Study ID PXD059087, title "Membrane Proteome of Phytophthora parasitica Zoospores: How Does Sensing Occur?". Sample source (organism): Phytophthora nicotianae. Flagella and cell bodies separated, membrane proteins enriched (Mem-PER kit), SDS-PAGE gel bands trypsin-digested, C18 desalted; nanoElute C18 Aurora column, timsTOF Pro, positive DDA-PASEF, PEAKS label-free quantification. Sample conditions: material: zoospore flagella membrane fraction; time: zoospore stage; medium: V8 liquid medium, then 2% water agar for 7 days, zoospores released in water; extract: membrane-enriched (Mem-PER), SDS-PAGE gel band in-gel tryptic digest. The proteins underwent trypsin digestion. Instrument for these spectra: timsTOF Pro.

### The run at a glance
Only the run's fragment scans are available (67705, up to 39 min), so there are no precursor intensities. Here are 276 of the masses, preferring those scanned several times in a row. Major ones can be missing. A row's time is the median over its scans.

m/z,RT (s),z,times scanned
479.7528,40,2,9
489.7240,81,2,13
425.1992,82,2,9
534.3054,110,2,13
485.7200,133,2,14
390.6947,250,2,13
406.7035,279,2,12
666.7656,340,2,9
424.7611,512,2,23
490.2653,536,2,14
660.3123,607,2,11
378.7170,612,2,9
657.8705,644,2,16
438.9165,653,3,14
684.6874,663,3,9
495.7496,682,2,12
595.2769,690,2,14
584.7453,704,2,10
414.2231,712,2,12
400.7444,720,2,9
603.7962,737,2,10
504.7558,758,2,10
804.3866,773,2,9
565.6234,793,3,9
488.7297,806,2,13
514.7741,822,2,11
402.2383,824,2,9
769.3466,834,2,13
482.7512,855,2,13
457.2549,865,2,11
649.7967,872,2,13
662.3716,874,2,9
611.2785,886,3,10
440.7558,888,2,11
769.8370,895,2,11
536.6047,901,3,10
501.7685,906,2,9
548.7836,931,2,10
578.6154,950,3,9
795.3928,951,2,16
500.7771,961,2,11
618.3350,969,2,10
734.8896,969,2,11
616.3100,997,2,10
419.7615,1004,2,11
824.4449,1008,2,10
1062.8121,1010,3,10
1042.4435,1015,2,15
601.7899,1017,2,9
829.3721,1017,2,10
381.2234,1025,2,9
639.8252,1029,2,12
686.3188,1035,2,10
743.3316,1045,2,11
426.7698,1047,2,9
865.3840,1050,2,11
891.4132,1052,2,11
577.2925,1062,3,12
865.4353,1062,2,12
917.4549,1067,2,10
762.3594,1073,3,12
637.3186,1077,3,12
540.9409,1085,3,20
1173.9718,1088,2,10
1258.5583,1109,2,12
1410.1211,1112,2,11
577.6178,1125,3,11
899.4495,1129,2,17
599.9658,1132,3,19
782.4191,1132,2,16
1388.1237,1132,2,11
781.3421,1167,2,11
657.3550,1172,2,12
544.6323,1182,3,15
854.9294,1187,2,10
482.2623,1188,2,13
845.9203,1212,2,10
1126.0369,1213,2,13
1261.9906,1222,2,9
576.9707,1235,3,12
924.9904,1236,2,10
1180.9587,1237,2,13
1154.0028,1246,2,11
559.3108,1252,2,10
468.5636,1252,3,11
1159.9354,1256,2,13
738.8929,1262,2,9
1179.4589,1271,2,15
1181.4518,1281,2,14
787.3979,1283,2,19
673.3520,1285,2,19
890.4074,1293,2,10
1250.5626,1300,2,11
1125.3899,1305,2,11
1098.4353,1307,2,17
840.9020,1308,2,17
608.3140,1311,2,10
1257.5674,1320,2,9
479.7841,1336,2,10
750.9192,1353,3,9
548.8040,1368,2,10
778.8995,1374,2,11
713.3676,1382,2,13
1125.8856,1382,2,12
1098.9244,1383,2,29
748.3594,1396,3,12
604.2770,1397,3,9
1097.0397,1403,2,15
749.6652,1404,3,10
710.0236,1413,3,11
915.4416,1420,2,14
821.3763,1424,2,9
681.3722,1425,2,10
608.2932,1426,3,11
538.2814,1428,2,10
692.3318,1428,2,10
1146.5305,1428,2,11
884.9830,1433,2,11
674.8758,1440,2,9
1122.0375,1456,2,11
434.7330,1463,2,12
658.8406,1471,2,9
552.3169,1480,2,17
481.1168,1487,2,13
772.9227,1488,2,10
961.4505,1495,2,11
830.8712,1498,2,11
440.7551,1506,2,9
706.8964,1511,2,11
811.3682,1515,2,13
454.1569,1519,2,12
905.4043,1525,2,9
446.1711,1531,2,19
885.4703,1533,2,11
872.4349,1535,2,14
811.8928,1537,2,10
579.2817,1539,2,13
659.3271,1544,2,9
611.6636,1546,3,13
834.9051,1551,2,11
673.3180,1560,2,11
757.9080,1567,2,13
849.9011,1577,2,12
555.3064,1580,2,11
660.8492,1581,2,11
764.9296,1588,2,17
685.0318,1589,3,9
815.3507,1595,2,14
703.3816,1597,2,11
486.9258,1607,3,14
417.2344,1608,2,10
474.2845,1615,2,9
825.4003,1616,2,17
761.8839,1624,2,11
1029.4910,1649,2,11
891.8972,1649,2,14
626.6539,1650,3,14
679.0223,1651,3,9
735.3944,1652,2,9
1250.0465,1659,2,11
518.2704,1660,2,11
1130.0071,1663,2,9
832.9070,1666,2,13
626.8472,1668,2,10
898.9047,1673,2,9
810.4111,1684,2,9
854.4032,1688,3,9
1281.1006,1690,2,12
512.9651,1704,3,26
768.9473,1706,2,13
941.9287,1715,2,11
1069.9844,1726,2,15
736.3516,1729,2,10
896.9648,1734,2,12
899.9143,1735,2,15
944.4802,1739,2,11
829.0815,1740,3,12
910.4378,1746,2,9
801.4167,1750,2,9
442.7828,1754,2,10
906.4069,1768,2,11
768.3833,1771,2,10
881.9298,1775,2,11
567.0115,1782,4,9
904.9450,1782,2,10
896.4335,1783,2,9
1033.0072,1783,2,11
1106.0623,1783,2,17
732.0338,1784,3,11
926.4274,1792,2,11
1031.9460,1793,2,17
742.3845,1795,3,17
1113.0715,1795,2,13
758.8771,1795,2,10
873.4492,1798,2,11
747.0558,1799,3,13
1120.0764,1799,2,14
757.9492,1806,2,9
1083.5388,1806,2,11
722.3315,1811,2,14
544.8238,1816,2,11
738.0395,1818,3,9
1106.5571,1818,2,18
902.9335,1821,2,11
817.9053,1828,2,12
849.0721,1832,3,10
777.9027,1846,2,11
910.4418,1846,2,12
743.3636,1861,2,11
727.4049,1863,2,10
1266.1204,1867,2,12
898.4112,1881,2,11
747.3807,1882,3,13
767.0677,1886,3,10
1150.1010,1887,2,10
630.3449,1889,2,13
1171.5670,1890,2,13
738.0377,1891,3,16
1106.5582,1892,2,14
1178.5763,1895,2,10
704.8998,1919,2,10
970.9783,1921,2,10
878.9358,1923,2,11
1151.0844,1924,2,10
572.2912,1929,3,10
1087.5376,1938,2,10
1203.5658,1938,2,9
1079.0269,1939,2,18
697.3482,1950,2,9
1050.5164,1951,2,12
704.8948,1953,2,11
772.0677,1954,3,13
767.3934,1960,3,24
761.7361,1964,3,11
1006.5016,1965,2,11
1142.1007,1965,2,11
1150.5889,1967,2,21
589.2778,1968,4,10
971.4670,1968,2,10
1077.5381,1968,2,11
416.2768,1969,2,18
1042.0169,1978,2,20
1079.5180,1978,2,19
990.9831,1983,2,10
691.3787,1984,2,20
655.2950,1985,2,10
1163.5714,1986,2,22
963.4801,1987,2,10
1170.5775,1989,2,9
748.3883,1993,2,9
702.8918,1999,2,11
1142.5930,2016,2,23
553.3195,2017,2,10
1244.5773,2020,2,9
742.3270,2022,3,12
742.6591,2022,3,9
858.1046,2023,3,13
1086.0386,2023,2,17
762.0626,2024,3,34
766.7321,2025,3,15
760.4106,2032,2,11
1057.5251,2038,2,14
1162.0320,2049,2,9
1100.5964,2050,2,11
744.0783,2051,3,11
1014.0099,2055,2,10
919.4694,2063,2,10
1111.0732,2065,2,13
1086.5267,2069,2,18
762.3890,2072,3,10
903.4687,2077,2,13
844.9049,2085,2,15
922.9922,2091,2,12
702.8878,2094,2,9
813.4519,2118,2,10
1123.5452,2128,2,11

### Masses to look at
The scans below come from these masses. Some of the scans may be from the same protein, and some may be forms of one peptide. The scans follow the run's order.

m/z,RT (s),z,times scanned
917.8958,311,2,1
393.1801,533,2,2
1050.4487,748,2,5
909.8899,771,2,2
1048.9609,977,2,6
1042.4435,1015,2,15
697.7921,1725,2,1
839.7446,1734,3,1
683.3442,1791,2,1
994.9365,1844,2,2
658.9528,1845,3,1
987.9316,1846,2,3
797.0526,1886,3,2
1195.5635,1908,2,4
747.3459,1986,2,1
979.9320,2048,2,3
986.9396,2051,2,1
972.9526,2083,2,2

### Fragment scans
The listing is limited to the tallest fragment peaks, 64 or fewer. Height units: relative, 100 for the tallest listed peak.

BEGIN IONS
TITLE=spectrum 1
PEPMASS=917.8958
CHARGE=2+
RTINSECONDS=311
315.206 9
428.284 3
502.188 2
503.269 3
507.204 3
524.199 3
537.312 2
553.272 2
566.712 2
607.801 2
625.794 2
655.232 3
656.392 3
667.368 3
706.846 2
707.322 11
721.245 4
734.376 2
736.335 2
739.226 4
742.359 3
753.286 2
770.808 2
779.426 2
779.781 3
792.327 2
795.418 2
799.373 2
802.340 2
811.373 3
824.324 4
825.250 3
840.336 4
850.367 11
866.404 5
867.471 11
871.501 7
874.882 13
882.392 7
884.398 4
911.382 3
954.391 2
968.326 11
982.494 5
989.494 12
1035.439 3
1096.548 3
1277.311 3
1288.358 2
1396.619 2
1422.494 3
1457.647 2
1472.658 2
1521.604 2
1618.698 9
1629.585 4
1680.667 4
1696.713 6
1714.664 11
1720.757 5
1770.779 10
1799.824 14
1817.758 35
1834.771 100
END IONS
Marked peaks:
- 315.21: y3
- 428.28: y4
- 867.47: y8
- 982.49: y9
- 1096.55: y10
- 736.34: y13++
- 1618.70: y14
- 739.23: b6
- 968.33: b8
- 1834.77: precursor
Suggested sequence: DTM[Oxidation]C[Carbamidomethyl]TNNDPNNNLPAK
Estimated confidence: fair
Alternative assignments: none close

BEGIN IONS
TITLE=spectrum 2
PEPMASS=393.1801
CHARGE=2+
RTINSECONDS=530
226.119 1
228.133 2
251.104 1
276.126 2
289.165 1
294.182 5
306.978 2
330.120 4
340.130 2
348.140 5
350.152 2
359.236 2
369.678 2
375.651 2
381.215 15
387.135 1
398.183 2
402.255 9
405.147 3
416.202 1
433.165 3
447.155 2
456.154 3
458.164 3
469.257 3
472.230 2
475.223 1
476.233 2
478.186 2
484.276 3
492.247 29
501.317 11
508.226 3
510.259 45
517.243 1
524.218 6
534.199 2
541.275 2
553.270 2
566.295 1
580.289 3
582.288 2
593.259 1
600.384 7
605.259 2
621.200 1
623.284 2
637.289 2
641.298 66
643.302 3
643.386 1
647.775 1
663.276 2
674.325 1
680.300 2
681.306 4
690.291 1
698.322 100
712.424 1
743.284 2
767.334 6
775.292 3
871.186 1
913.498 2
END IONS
Marked peaks:
- 294.18: y2
- 381.22: y3
- 510.26: y4
- 641.30: y5
- 698.32: y6
- 405.15: b4
- 492.25: y4-H2O
- 623.28: y5-H2O
- 387.14: b4-H2O
Suggested sequence: SGMESFK
Estimated confidence: firm
Alternative assignments: none close

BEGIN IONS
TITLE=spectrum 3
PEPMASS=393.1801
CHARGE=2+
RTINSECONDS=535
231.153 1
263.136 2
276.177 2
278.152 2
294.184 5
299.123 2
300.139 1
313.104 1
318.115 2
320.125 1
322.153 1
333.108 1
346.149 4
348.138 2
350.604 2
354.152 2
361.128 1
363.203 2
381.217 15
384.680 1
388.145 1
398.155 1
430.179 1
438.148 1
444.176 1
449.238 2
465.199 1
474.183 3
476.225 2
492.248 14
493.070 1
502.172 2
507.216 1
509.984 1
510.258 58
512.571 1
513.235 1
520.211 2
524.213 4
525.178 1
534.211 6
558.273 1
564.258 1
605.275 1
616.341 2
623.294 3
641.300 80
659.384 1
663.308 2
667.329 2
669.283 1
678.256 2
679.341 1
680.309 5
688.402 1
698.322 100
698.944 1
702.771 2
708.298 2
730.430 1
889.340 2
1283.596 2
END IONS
Same precursor as scan 2 and at about the same time. Shared peaks include scan 2's y2, y3, y4, y5 and y6.
Marked peaks:
- 294.18: y2
- 381.22: y3
- 510.26: y4
- 641.30: y5
- 698.32: y6
- 363.20: y3-H2O
- 492.25: y4-H2O
- 623.29: y5-H2O
- 680.31: y6-H2O
- 318.12: GME internal
Suggested sequence: SGMESFK
Estimated confidence: firm
Alternative assignments: none close

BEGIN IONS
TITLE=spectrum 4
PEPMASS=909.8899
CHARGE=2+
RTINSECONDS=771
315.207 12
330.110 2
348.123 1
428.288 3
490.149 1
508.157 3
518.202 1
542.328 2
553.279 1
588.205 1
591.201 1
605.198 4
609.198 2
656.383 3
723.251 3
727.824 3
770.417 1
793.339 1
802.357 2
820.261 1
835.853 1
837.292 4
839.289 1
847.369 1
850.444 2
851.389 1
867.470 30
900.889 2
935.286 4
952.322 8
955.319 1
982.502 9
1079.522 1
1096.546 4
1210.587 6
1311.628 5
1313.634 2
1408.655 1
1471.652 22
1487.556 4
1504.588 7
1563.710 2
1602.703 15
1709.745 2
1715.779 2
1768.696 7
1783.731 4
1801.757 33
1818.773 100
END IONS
Marked peaks:
- 315.21: y3
- 428.29: y4
- 542.33: y5
- 656.38: y6
- 770.42: y7
- 867.47: y8
- 982.50: y9
- 1096.55: y10
- 1210.59: y11
- 1311.63: y12
- 1471.65: y13
- 1602.70: y14
- 348.12: b3
- 508.16: b4
- 609.20: b5
- 723.25: b6
- 837.29: b7
- 952.32: b8
- 1504.59: b13
- 850.44: y8-NH3
- 1079.52: y10-NH3
- 727.82: y13-NH3++
- 793.34: y14-NH3++
- 330.11: b3-H2O
- 490.15: b4-H2O
- 591.20: b5-H2O
- 820.26: b7-NH3
- 935.29: b8-NH3
- 1487.56: b13-NH3
- 900.89: precursor-H2O++
- 1818.77: precursor
- 553.28: PNNNL internal
Suggested sequence: DTMC[Carbamidomethyl]TNNDPNNNLPAK
Estimated confidence: firm
Alternative assignments: none close

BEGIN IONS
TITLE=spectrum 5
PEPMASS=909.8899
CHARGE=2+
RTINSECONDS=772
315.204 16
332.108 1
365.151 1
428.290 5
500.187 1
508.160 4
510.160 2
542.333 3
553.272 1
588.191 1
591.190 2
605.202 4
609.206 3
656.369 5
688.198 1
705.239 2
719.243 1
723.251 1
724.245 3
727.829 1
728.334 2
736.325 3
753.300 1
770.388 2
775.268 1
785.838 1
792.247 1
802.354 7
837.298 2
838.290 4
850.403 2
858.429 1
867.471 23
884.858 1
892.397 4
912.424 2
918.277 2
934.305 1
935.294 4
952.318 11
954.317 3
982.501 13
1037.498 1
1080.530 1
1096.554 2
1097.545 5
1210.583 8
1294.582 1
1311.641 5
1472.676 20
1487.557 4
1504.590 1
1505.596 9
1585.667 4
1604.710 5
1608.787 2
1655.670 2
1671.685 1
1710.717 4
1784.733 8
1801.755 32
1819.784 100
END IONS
Same precursor as scan 4 and at about the same time. The peaks in common include that scan's y4, y5, y6, y8, y9, y10, y11 and y12.
Marked peaks:
- 315.20: y3
- 428.29: y4
- 542.33: y5
- 656.37: y6
- 867.47: y8
- 982.50: y9
- 1096.55: y10
- 1210.58: y11
- 1311.64: y12
- 736.33: y13++
- 508.16: b4
- 609.21: b5
- 723.25: b6
- 837.30: b7
- 952.32: b8
- 1504.59: b13
- 727.83: y13-NH3++
- 1585.67: y14-NH3
- 591.19: b5-H2O
- 705.24: b6-H2O
- 934.31: b8-H2O
- 935.29: b8-NH3
- 1487.56: b13-NH3
- 1655.67: b15-NH3
Suggested sequence: DTMC[Carbamidomethyl]TNNDPNNNLPAK
Estimated confidence: firm
Alternative assignments: none close

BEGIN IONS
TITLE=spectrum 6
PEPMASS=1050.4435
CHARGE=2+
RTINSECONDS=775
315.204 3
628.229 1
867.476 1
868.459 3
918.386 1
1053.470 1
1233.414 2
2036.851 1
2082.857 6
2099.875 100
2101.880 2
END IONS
Marked peaks:
- 315.20: y3
- 867.48: y8
- 918.39: y16++
- 628.23: b5
- 1233.41: b10
- 2099.88: precursor
Suggested sequence: TYDTM[Oxidation]C[Carbamidomethyl]TN[Deamidated]NDPNNNLPAK
Estimated confidence: speculative
Alternative assignments: TYDTM[Oxidation]C[Carbamidomethyl]TNN[Deamidated]DPNNNLPAK (speculative)

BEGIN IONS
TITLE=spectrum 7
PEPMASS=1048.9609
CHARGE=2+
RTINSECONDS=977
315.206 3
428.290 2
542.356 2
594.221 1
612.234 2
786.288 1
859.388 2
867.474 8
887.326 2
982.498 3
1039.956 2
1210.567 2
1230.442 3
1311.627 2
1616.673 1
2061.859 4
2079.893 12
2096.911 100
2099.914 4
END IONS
Marked peaks:
- 315.21: y3
- 428.29: y4
- 867.47: y8
- 982.50: y9
- 1210.57: y11
- 1311.63: y12
- 859.39: y15++
- 612.23: b5
- 786.29: b6
- 887.33: b7
- 1230.44: b10
- 594.22: b5-H2O
- 1039.96: precursor-H2O++
- 2096.91: precursor
Suggested sequence: TYDTMC[Propionamide]TNNDPNNNLPAK
Estimated confidence: tentative
Alternative assignments: none close

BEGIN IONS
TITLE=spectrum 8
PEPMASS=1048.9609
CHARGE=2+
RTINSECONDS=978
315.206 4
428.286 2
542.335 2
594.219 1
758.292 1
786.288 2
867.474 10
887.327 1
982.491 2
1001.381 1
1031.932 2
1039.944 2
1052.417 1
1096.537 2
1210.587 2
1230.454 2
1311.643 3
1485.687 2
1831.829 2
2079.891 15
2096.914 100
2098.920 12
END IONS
Relative to scan 4, this peptide measures about 278.14 Da heavier. The peaks in common include that scan's y3, y4, y5, y8, y9, y10, y11 and y12. Moved by the same mass: that scan's b4 to 786.29 (b6 here), b5 to 887.33 (b7 here), b6 to 1001.38 (b8 here), b8 to 1230.45 (b10 here).
Marked peaks:
- 315.21: y3
- 428.29: y4
- 542.34: y5
- 867.47: y8
- 982.49: y9
- 1096.54: y10
- 1210.59: y11
- 1311.64: y12
- 1485.69: y13
- 786.29: b6
- 887.33: b7
- 1001.38: b8
- 1230.45: b10
- 594.22: b5-H2O
- 758.29: a6
- 1039.94: precursor-H2O++
- 2096.91: precursor
Suggested sequence: TYDTMC[Propionamide]TNNDPNNNLPAK
Estimated confidence: good
Alternative assignments: none close

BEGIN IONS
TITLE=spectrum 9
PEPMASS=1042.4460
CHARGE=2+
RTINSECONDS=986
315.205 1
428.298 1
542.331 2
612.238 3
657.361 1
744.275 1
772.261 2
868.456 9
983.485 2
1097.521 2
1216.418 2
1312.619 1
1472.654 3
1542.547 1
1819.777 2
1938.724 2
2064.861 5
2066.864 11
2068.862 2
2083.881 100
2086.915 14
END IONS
Against scan 8, the neutral mass is about 13.03 Da lighter. Shared peaks include that scan's y3 and y5. Moved by the same mass: scan 8's y13 to 1472.65.
Marked peaks:
- 315.21: y3
- 542.33: y5
- 657.36: y6
- 868.46: y8
- 983.49: y9
- 1097.52: y10
- 1312.62: y12
- 1472.65: y13
- 1819.78: y16
- 612.24: b5
- 772.26: b6
- 1216.42: b10
- 1542.55: b13
- 744.28: a6
- 2083.88: precursor
Suggested sequence: TYDTMC[Carbamidomethyl]TNNDPNN[Deamidated]NLPAK
Estimated confidence: good
Alternative assignments: none close

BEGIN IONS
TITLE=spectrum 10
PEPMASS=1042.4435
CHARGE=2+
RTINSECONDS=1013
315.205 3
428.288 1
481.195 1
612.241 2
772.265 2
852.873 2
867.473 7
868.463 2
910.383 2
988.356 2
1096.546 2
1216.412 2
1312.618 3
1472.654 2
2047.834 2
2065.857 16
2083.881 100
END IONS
Same precursor as scan 9 and at about the same time. A modification may sit on another residue here, which would move the fragments between the two sites. The peaks in common include that scan's b5, b6, y3, y12 and y13.
Marked peaks:
- 315.21: y3
- 428.29: y4
- 867.47: y8
- 1096.55: y10
- 1312.62: y12
- 1472.65: y13
- 852.87: y15++
- 910.38: y16++
- 481.20: b4
- 612.24: b5
- 772.27: b6
- 988.36: b8
- 2083.88: precursor
Suggested sequence: TYDTMC[Carbamidomethyl]TN[Deamidated]NDPNNNLPAK
Estimated confidence: good
Alternative assignments: none close

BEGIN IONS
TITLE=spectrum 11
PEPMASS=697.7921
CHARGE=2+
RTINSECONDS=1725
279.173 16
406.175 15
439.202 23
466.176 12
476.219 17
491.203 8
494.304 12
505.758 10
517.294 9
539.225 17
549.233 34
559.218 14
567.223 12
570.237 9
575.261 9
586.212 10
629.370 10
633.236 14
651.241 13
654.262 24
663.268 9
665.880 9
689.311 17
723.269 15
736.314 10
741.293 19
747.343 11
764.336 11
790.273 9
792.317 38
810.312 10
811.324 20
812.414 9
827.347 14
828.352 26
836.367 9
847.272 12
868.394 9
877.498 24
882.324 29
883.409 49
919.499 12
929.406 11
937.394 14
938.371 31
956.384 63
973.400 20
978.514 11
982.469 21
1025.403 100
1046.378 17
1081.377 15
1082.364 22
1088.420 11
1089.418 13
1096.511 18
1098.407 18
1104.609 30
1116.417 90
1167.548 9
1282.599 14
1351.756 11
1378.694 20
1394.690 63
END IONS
Marked peaks:
- 279.17: y2
- 439.20: y3
- 828.35: y7
- 929.41: y8
- 1089.42: y9
- 466.18: b4
- 567.22: b5
- 654.26: b6
- 741.29: b7
- 956.38: b9
- 1116.42: b10
- 811.32: y7-NH3
- 723.27: b7-H2O
- 810.31: b8-H2O
- 938.37: b9-H2O
- 1098.41: b10-H2O
- 1088.42: a10
Suggested sequence: AYAC[Carbamidomethyl]TSSSQC[Carbamidomethyl]LF
Estimated confidence: firm
Alternative assignments: none close

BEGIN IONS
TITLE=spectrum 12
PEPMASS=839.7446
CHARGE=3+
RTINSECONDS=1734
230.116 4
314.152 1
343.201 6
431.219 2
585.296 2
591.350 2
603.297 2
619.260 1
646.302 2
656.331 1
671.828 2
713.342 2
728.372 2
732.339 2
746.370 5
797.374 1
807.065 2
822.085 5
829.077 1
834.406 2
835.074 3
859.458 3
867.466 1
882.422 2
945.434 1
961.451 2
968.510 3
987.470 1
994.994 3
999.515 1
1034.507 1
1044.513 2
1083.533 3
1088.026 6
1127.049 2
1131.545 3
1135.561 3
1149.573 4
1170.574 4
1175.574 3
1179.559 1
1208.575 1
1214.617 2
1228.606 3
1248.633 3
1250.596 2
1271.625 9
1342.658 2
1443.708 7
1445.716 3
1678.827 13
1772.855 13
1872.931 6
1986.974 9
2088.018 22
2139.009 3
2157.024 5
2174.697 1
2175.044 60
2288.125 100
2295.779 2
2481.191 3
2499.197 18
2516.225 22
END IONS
Marked peaks:
- 591.35: y5
- 867.47: y7
- 968.51: y8
- 1083.53: y9
- 1170.57: y10
- 1271.63: y11
- 1342.66: y12
- 671.83: y12++
- 1443.71: y13
- 1772.86: y16
- 1986.97: y18
- 2088.02: y19
- 1044.51: y19++
- 2175.04: y20
- 1088.03: y20++
- 2288.13: y21
- 1208.58: y22++
- 230.12: b2
- 343.20: b3
- 646.30: b6
- 961.45: b9
- 1175.57: b11
- 713.34: y13-H2O++
- 834.41: y15-H2O++
- 2157.02: y20-H2O
- 1135.56: y21-H2O++
- 1228.61: b12-H2O
- 431.22: SEIT internal
Suggested sequence: TQLSTDVSEITATSDTFETNTKK
Estimated confidence: firm
Alternative assignments: none close

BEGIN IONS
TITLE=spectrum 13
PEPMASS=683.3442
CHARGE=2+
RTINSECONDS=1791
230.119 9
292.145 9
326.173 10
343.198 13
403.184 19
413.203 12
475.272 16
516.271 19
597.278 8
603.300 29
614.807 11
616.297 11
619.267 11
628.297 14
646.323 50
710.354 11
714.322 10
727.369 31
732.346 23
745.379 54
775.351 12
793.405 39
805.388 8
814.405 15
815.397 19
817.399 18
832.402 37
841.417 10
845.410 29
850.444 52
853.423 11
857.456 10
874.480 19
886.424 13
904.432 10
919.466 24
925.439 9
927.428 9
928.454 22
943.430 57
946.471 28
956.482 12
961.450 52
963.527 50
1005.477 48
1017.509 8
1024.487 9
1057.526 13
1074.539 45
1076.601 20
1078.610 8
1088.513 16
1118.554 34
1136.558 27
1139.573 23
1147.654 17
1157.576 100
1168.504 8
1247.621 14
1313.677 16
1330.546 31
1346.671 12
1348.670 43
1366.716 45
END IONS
Marked peaks:
- 292.15: y3
- 1136.56: y11
- 343.20: b3
- 745.38: b7
- 832.40: b8
- 961.45: b9
- 1074.54: b10
- 516.27: y5-H2O
- 603.30: y6-H2O
- 817.40: y8-H2O
- 1005.48: y10-H2O
- 1118.55: y11-H2O
- 1247.62: y12-NH3
- 326.17: b3-NH3
- 413.20: b4-NH3
- 628.30: b6-H2O
- 727.37: b7-H2O
- 814.41: b8-H2O
- 943.43: b9-H2O
- 1157.58: b11-H2O
- 403.18: STDV internal
Suggested sequence: TQLSTDVSEITAT
Estimated confidence: firm
Alternative assignments: none close

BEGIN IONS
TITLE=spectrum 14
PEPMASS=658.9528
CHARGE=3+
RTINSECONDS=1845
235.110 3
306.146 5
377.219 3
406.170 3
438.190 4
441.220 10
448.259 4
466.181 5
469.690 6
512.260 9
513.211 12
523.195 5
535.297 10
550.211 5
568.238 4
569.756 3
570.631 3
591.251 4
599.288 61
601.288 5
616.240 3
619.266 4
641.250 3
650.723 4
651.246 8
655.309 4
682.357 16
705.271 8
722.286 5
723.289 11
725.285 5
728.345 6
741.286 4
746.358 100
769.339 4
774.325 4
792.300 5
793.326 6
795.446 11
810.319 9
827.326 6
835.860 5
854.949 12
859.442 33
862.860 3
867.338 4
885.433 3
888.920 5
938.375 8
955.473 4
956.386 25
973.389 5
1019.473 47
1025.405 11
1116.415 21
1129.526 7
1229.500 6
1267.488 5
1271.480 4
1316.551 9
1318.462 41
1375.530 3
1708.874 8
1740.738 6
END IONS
Against scan 11, the neutral mass is about 580.27 Da heavier. The peaks in common include scan 11's b4, b7, b9 and b10. Shifted by that mass: scan 11's y2 to 859.44 (y7 here), y3 to 1019.47 (y8 here).
Marked peaks:
- 441.22: y3
- 512.26: y4
- 599.29: y5
- 746.36: y6
- 859.44: y7
- 1019.47: y8
- 1740.74: y15
- 235.11: b2
- 306.15: b3
- 466.18: b4
- 741.29: b7
- 956.39: b9
- 1116.42: b10
- 1229.50: b11
- 377.22: y3-CH4SO
- 448.26: y4-CH4SO
- 682.36: y6-CH4SO
- 728.35: y6-H2O
- 795.45: y7-CH4SO
- 955.47: y8-CH4SO
- 1129.53: y9-H2O
- 723.29: b7-H2O
- 810.32: b8-H2O
- 938.38: b9-H2O
Suggested sequence: AYAC[Carbamidomethyl]TSSSQC[Carbamidomethyl]LFSAFM[Oxidation]K
Estimated confidence: firm
Alternative assignments: none close

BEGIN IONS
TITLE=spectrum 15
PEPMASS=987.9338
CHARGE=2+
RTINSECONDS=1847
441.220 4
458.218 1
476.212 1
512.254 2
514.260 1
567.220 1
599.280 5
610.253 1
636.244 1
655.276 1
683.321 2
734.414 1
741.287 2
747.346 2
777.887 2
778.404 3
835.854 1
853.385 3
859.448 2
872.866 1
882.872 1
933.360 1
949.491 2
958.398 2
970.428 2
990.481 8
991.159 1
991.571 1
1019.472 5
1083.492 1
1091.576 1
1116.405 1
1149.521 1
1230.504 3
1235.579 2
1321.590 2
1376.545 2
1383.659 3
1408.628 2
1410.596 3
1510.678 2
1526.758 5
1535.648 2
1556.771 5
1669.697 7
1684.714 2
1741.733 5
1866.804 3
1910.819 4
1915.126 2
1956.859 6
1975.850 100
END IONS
Same neutral mass as scan 14, at another charge and at about the same time. The peaks in common include that scan's b7, b10, y3, y4, y5, y7 and y8.
Marked peaks:
- 441.22: y3
- 512.25: y4
- 599.28: y5
- 859.45: y7
- 1019.47: y8
- 1321.59: y11
- 1408.63: y12
- 1669.70: y14
- 567.22: b5
- 741.29: b7
- 1116.41: b10
- 1376.55: b12
- 636.24: b6-H2O
Suggested sequence: AYAC[Carbamidomethyl]TSSSQC[Carbamidomethyl]LFSAFM[Oxidation]K
Estimated confidence: firm
Alternative assignments: none close

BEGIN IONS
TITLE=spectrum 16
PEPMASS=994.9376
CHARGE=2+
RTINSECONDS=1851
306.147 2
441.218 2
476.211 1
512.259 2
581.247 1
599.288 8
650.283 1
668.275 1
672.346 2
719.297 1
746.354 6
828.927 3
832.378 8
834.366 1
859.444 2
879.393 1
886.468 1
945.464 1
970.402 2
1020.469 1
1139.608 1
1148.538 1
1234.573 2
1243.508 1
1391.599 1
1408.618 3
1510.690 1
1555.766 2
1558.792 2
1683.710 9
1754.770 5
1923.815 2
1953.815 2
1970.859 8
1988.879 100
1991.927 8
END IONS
Compared with scan 15, this peptide measures about 14.01 Da heavier. The peaks in common include scan 15's y3, y4, y5, y7 and y12. Moved by the same mass: that scan's y14 to 1683.71.
Marked peaks:
- 441.22: y3
- 512.26: y4
- 599.29: y5
- 746.35: y6
- 859.44: y7
- 1234.57: y10
- 1408.62: y12
- 1683.71: y14
- 1754.77: y15
- 306.15: b3
- 581.25: b5
- 668.28: b6
- 970.40: b9
- 1243.51: b11
- 1391.60: y12-NH3
- 1988.88: precursor
Suggested sequence: AYAC[Propionamide]TSSSQC[Carbamidomethyl]LFSAFM[Oxidation]K
Estimated confidence: fair
Alternative assignments: none close

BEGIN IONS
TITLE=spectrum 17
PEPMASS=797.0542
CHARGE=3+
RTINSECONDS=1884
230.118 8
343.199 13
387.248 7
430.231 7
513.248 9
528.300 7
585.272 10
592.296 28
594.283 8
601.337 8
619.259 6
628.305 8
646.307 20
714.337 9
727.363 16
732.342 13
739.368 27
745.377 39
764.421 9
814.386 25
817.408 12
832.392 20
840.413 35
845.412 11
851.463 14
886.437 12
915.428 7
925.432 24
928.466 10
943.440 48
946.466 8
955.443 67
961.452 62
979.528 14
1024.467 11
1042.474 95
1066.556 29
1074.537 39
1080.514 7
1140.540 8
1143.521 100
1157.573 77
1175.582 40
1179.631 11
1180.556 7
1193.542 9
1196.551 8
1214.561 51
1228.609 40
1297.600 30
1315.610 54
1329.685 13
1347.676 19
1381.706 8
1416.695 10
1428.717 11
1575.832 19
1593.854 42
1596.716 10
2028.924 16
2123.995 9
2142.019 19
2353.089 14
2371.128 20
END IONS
Compared with scan 12, the neutral mass is about 128.07 Da lighter. Recurring here: scan 12's b2, b3, b6, b9 and b11. Shifted by that mass: that scan's y9 to 955.44 (y8 here), y12 to 1214.56 (y11 here), y13 to 1315.61 (y12 here).
Marked peaks:
- 592.30: y5
- 739.37: y6
- 840.41: y7
- 955.44: y8
- 1042.47: y9
- 1143.52: y10
- 1214.56: y11
- 1315.61: y12
- 1080.51: y20++
- 230.12: b2
- 343.20: b3
- 430.23: b4
- 646.31: b6
- 745.38: b7
- 961.45: b9
- 1074.54: b10
- 1175.58: b11
- 1347.68: b13
- 1024.47: y9-H2O
- 1196.55: y11-H2O
- 1297.60: y12-H2O
- 2028.92: y19-H2O
- 2142.02: y20-H2O
- 727.36: b7-H2O
- 943.44: b9-H2O
- 1157.57: b11-H2O
- 1228.61: b12-H2O
- 1416.70: b14-H2O
Suggested sequence: TQLSTDVSEITATSDTFETNTK
Estimated confidence: firm
Alternative assignments: none close
Further peaks fit a co-eluting peptide: LVDSLSQSYDVIVR (2+, m/z 797.43): y7 851.46, y8 979.53, y9 1066.56, y12 1381.71

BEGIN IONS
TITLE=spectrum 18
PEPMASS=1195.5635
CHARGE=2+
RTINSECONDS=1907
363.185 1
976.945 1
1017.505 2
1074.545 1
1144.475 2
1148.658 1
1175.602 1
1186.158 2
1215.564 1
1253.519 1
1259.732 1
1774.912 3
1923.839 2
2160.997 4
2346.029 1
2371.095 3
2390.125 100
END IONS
Marked peaks:
- 363.19: y3
- 2161.00: y20
- 1074.55: b10
- 1175.60: b11
Suggested sequence: TQLSTDVSEITATSDTFETN[Deamidated]TK
Estimated confidence: tentative
Alternative assignments: none close

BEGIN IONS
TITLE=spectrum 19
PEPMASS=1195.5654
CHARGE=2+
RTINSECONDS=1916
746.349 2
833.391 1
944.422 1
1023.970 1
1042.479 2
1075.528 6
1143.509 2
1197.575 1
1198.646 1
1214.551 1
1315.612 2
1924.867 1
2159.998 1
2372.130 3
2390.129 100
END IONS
Against scan 17, the neutral mass is about 0.98 Da heavier. Shared peaks include that scan's y9, y10, y11 and y12. Moved by the same mass: scan 17's b7 to 746.35, b10 to 1075.53.
Marked peaks:
- 1042.48: y9
- 1143.51: y10
- 1214.55: y11
- 1315.61: y12
- 1023.97: y19++
- 2160.00: y20
- 746.35: b7
- 833.39: b8
- 1075.53: b10
- 944.42: b9-H2O
Suggested sequence: TQ[Deamidated]LSTDVSEITATSDTFETNTK
Estimated confidence: good
Alternative assignments: none close

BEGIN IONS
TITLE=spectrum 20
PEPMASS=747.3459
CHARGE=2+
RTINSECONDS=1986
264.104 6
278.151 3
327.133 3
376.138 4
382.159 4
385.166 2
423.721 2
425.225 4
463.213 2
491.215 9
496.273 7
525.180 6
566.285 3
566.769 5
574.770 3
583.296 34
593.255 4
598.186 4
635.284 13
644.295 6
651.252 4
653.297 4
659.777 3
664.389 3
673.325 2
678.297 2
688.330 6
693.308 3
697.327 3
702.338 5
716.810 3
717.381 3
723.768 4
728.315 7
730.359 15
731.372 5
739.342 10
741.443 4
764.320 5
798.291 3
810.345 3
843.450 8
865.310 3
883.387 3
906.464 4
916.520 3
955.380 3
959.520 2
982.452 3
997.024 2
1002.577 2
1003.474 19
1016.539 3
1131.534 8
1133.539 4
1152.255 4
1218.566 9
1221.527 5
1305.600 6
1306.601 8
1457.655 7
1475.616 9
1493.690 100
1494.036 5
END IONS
Marked peaks:
- 278.15: y2
- 425.23: y3
- 583.30: y5
- 730.36: y6
- 843.45: y7
- 1003.47: y8
- 1131.53: y9
- 1218.57: y10
- 1305.60: y11
- 653.30: y11++
- 491.22: b5
- 651.25: b6
- 764.32: b7
- 644.30: y11-H2O++
- 463.21: a5
- 1306.60: y11 isotope
Suggested sequence: TSSSQC[Carbamidomethyl]LFSAFMK
Estimated confidence: firm
Alternative assignments: none close

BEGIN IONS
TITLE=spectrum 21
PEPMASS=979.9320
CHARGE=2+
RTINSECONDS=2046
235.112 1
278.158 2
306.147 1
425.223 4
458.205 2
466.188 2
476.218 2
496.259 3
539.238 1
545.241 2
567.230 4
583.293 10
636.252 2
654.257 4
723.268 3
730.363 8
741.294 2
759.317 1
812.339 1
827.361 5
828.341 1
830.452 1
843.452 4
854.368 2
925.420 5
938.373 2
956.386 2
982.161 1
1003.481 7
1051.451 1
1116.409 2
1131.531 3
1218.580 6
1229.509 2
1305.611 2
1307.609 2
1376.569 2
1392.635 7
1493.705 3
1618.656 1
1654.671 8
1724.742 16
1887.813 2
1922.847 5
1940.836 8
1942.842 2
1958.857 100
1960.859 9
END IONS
Relative to scan 14, this peptide measures about 15.99 Da lighter. Recurring here: scan 14's b2, b3, b7, b9, b10 and b11. Moved by the same mass: scan 14's y3 to 425.22, y5 to 583.29, y6 to 730.36, y7 to 843.45, y8 to 1003.48.
Marked peaks:
- 278.16: y2
- 425.22: y3
- 496.26: y4
- 583.29: y5
- 730.36: y6
- 843.45: y7
- 1003.48: y8
- 1131.53: y9
- 1218.58: y10
- 1305.61: y11
- 1392.64: y12
- 1493.71: y13
- 827.36: y14++
- 1724.74: y15
- 1887.81: y16
- 235.11: b2
- 306.15: b3
- 567.23: b5
- 654.26: b6
- 741.29: b7
- 828.34: b8
- 956.39: b9
- 1116.41: b10
- 1229.51: b11
- 1376.57: b12
- 854.37: y15-NH3++
- 636.25: b6-H2O
- 723.27: b7-H2O
- 938.37: b9-H2O
- 1958.86: precursor
Suggested sequence: AYAC[Carbamidomethyl]TSSSQC[Carbamidomethyl]LFSAFMK
Estimated confidence: firm
Alternative assignments: none close

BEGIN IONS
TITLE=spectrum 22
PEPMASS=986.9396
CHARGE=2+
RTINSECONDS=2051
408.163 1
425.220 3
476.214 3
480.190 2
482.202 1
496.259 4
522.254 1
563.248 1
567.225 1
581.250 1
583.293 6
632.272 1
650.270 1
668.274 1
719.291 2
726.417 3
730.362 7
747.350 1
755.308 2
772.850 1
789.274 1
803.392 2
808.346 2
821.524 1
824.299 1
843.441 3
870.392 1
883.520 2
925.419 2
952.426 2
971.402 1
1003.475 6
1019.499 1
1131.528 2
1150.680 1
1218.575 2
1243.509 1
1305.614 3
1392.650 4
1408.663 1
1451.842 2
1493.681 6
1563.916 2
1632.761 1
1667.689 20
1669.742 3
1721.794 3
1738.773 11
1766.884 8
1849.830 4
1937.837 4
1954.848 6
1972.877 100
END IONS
Against scan 21, this peptide measures about 14.02 Da heavier. Recurring here: that scan's y6, y7, y8, y9, y10, y11, y12 and y13. Shifted by that mass: that scan's b5 to 581.25, b6 to 668.27, b7 to 755.31, b11 to 1243.51, y15 to 1738.77.
Marked peaks:
- 425.22: y3
- 496.26: y4
- 583.29: y5
- 730.36: y6
- 843.44: y7
- 1003.48: y8
- 1131.53: y9
- 1218.58: y10
- 1305.61: y11
- 1392.65: y12
- 1493.68: y13
- 747.35: y13++
- 1738.77: y15
- 480.19: b4
- 581.25: b5
- 668.27: b6
- 755.31: b7
- 1243.51: b11
- 650.27: b6-H2O
- 1972.88: precursor
Suggested sequence: AYAC[Propionamide]TSSSQC[Carbamidomethyl]LFSAFMK
Estimated confidence: fair
Alternative assignments: none close

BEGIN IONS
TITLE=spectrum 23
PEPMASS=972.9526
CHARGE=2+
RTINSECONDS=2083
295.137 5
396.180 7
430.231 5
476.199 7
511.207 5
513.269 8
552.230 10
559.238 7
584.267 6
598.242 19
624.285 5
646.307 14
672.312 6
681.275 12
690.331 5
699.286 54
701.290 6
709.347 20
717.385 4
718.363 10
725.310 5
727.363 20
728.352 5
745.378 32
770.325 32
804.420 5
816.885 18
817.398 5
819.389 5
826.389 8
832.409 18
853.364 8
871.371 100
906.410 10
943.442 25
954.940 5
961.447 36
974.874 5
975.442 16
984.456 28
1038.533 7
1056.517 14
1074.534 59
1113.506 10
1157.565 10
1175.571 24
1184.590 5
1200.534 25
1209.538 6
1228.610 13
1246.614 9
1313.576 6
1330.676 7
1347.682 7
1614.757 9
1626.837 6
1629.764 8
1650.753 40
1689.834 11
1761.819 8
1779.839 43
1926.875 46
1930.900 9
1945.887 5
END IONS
Against scan 17, this peptide measures about 444.25 Da lighter. Recurring here: that scan's b4, b6, b7, b9, b10, b11 and b13. Shifted by that mass: scan 17's y10 to 699.29 (y6 here), y11 to 770.33 (y7 here), y12 to 871.37 (y8 here).
Marked peaks:
- 396.18: y3
- 511.21: y4
- 598.24: y5
- 699.29: y6
- 770.33: y7
- 871.37: y8
- 984.46: y9
- 1113.51: y10
- 1200.53: y11
- 430.23: b4
- 646.31: b6
- 745.38: b7
- 832.41: b8
- 961.45: b9
- 1074.53: b10
- 1175.57: b11
- 1246.61: b12
- 1347.68: b13
- 1650.75: b16
- 681.28: y6-H2O
- 853.36: y8-H2O
- 513.27: b5-H2O
- 727.36: b7-H2O
- 728.35: b7-NH3
- 943.44: b9-H2O
- 1056.52: b10-H2O
- 1157.57: b11-H2O
- 1228.61: b12-H2O
- 1779.84: b17-H2O
- 717.39: a7
Suggested sequence: TQLSTDVSEITATSDTFE
Estimated confidence: firm
Alternative assignments: none close

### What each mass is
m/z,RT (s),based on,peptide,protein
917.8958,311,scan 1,DTM[Oxidation]C[Carbamidomethyl]TNNDPNNNLPAK (uncertain),"Uncharacterized protein (W2MLH1), if the peptide is right"
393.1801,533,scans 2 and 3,SGMESFK,Uncharacterized protein (W2MLH1)
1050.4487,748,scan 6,TYDTM[Oxidation]C[Carbamidomethyl]TN[Deamidated]NDPNNNLPAK (only a guess),"Uncharacterized protein (W2MLH1), if the peptide is right"
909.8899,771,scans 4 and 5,DTMC[Carbamidomethyl]TNNDPNNNLPAK,Uncharacterized protein (W2MLH1)
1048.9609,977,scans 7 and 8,TYDTMC[Propionamide]TNNDPNNNLPAK,Uncharacterized protein (W2MLH1)
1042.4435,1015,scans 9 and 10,TYDTMC[Carbamidomethyl]TNNDPNN[Deamidated]NLPAK,Uncharacterized protein (W2MLH1)
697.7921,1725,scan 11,AYAC[Carbamidomethyl]TSSSQC[Carbamidomethyl]LF,Uncharacterized protein (W2MLH1)
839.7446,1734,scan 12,TQLSTDVSEITATSDTFETNTKK,Uncharacterized protein (W2MLH1)
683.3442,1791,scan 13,TQLSTDVSEITAT,Uncharacterized protein (W2MLH1)
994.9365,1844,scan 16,AYAC[Propionamide]TSSSQC[Carbamidomethyl]LFSAFM[Oxidation]K (uncertain),"Uncharacterized protein (W2MLH1), if the peptide is right"
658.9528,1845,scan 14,AYAC[Carbamidomethyl]TSSSQC[Carbamidomethyl]LFSAFM[Oxidation]K,Uncharacterized protein (W2MLH1)
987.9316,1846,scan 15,AYAC[Carbamidomethyl]TSSSQC[Carbamidomethyl]LFSAFM[Oxidation]K,Uncharacterized protein (W2MLH1)
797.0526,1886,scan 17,TQLSTDVSEITATSDTFETNTK,Uncharacterized protein (W2MLH1)
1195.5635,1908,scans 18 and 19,TQ[Deamidated]LSTDVSEITATSDTFETNTK,Uncharacterized protein (W2MLH1)
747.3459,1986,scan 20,TSSSQC[Carbamidomethyl]LFSAFMK,Uncharacterized protein (W2MLH1)
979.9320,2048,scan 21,AYAC[Carbamidomethyl]TSSSQC[Carbamidomethyl]LFSAFMK,Uncharacterized protein (W2MLH1)
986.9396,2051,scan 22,AYAC[Propionamide]TSSSQC[Carbamidomethyl]LFSAFMK (uncertain),"Uncharacterized protein (W2MLH1), if the peptide is right"
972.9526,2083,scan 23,TQLSTDVSEITATSDTFE,Uncharacterized protein (W2MLH1)

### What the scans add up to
- Scans 2, 3, 4, 5, 8, 9, 10, 11, 12, 13, 14, 15, 17, 19, 20, 21 and 23: 10 peptides of Uncharacterized protein (L914_16212, W2MLH1). These scans cover residues 680-697, 700-716 and 730-759 of its 854 residues. Scans 1, 6, 7, 16, 18 and 22 may belong here too.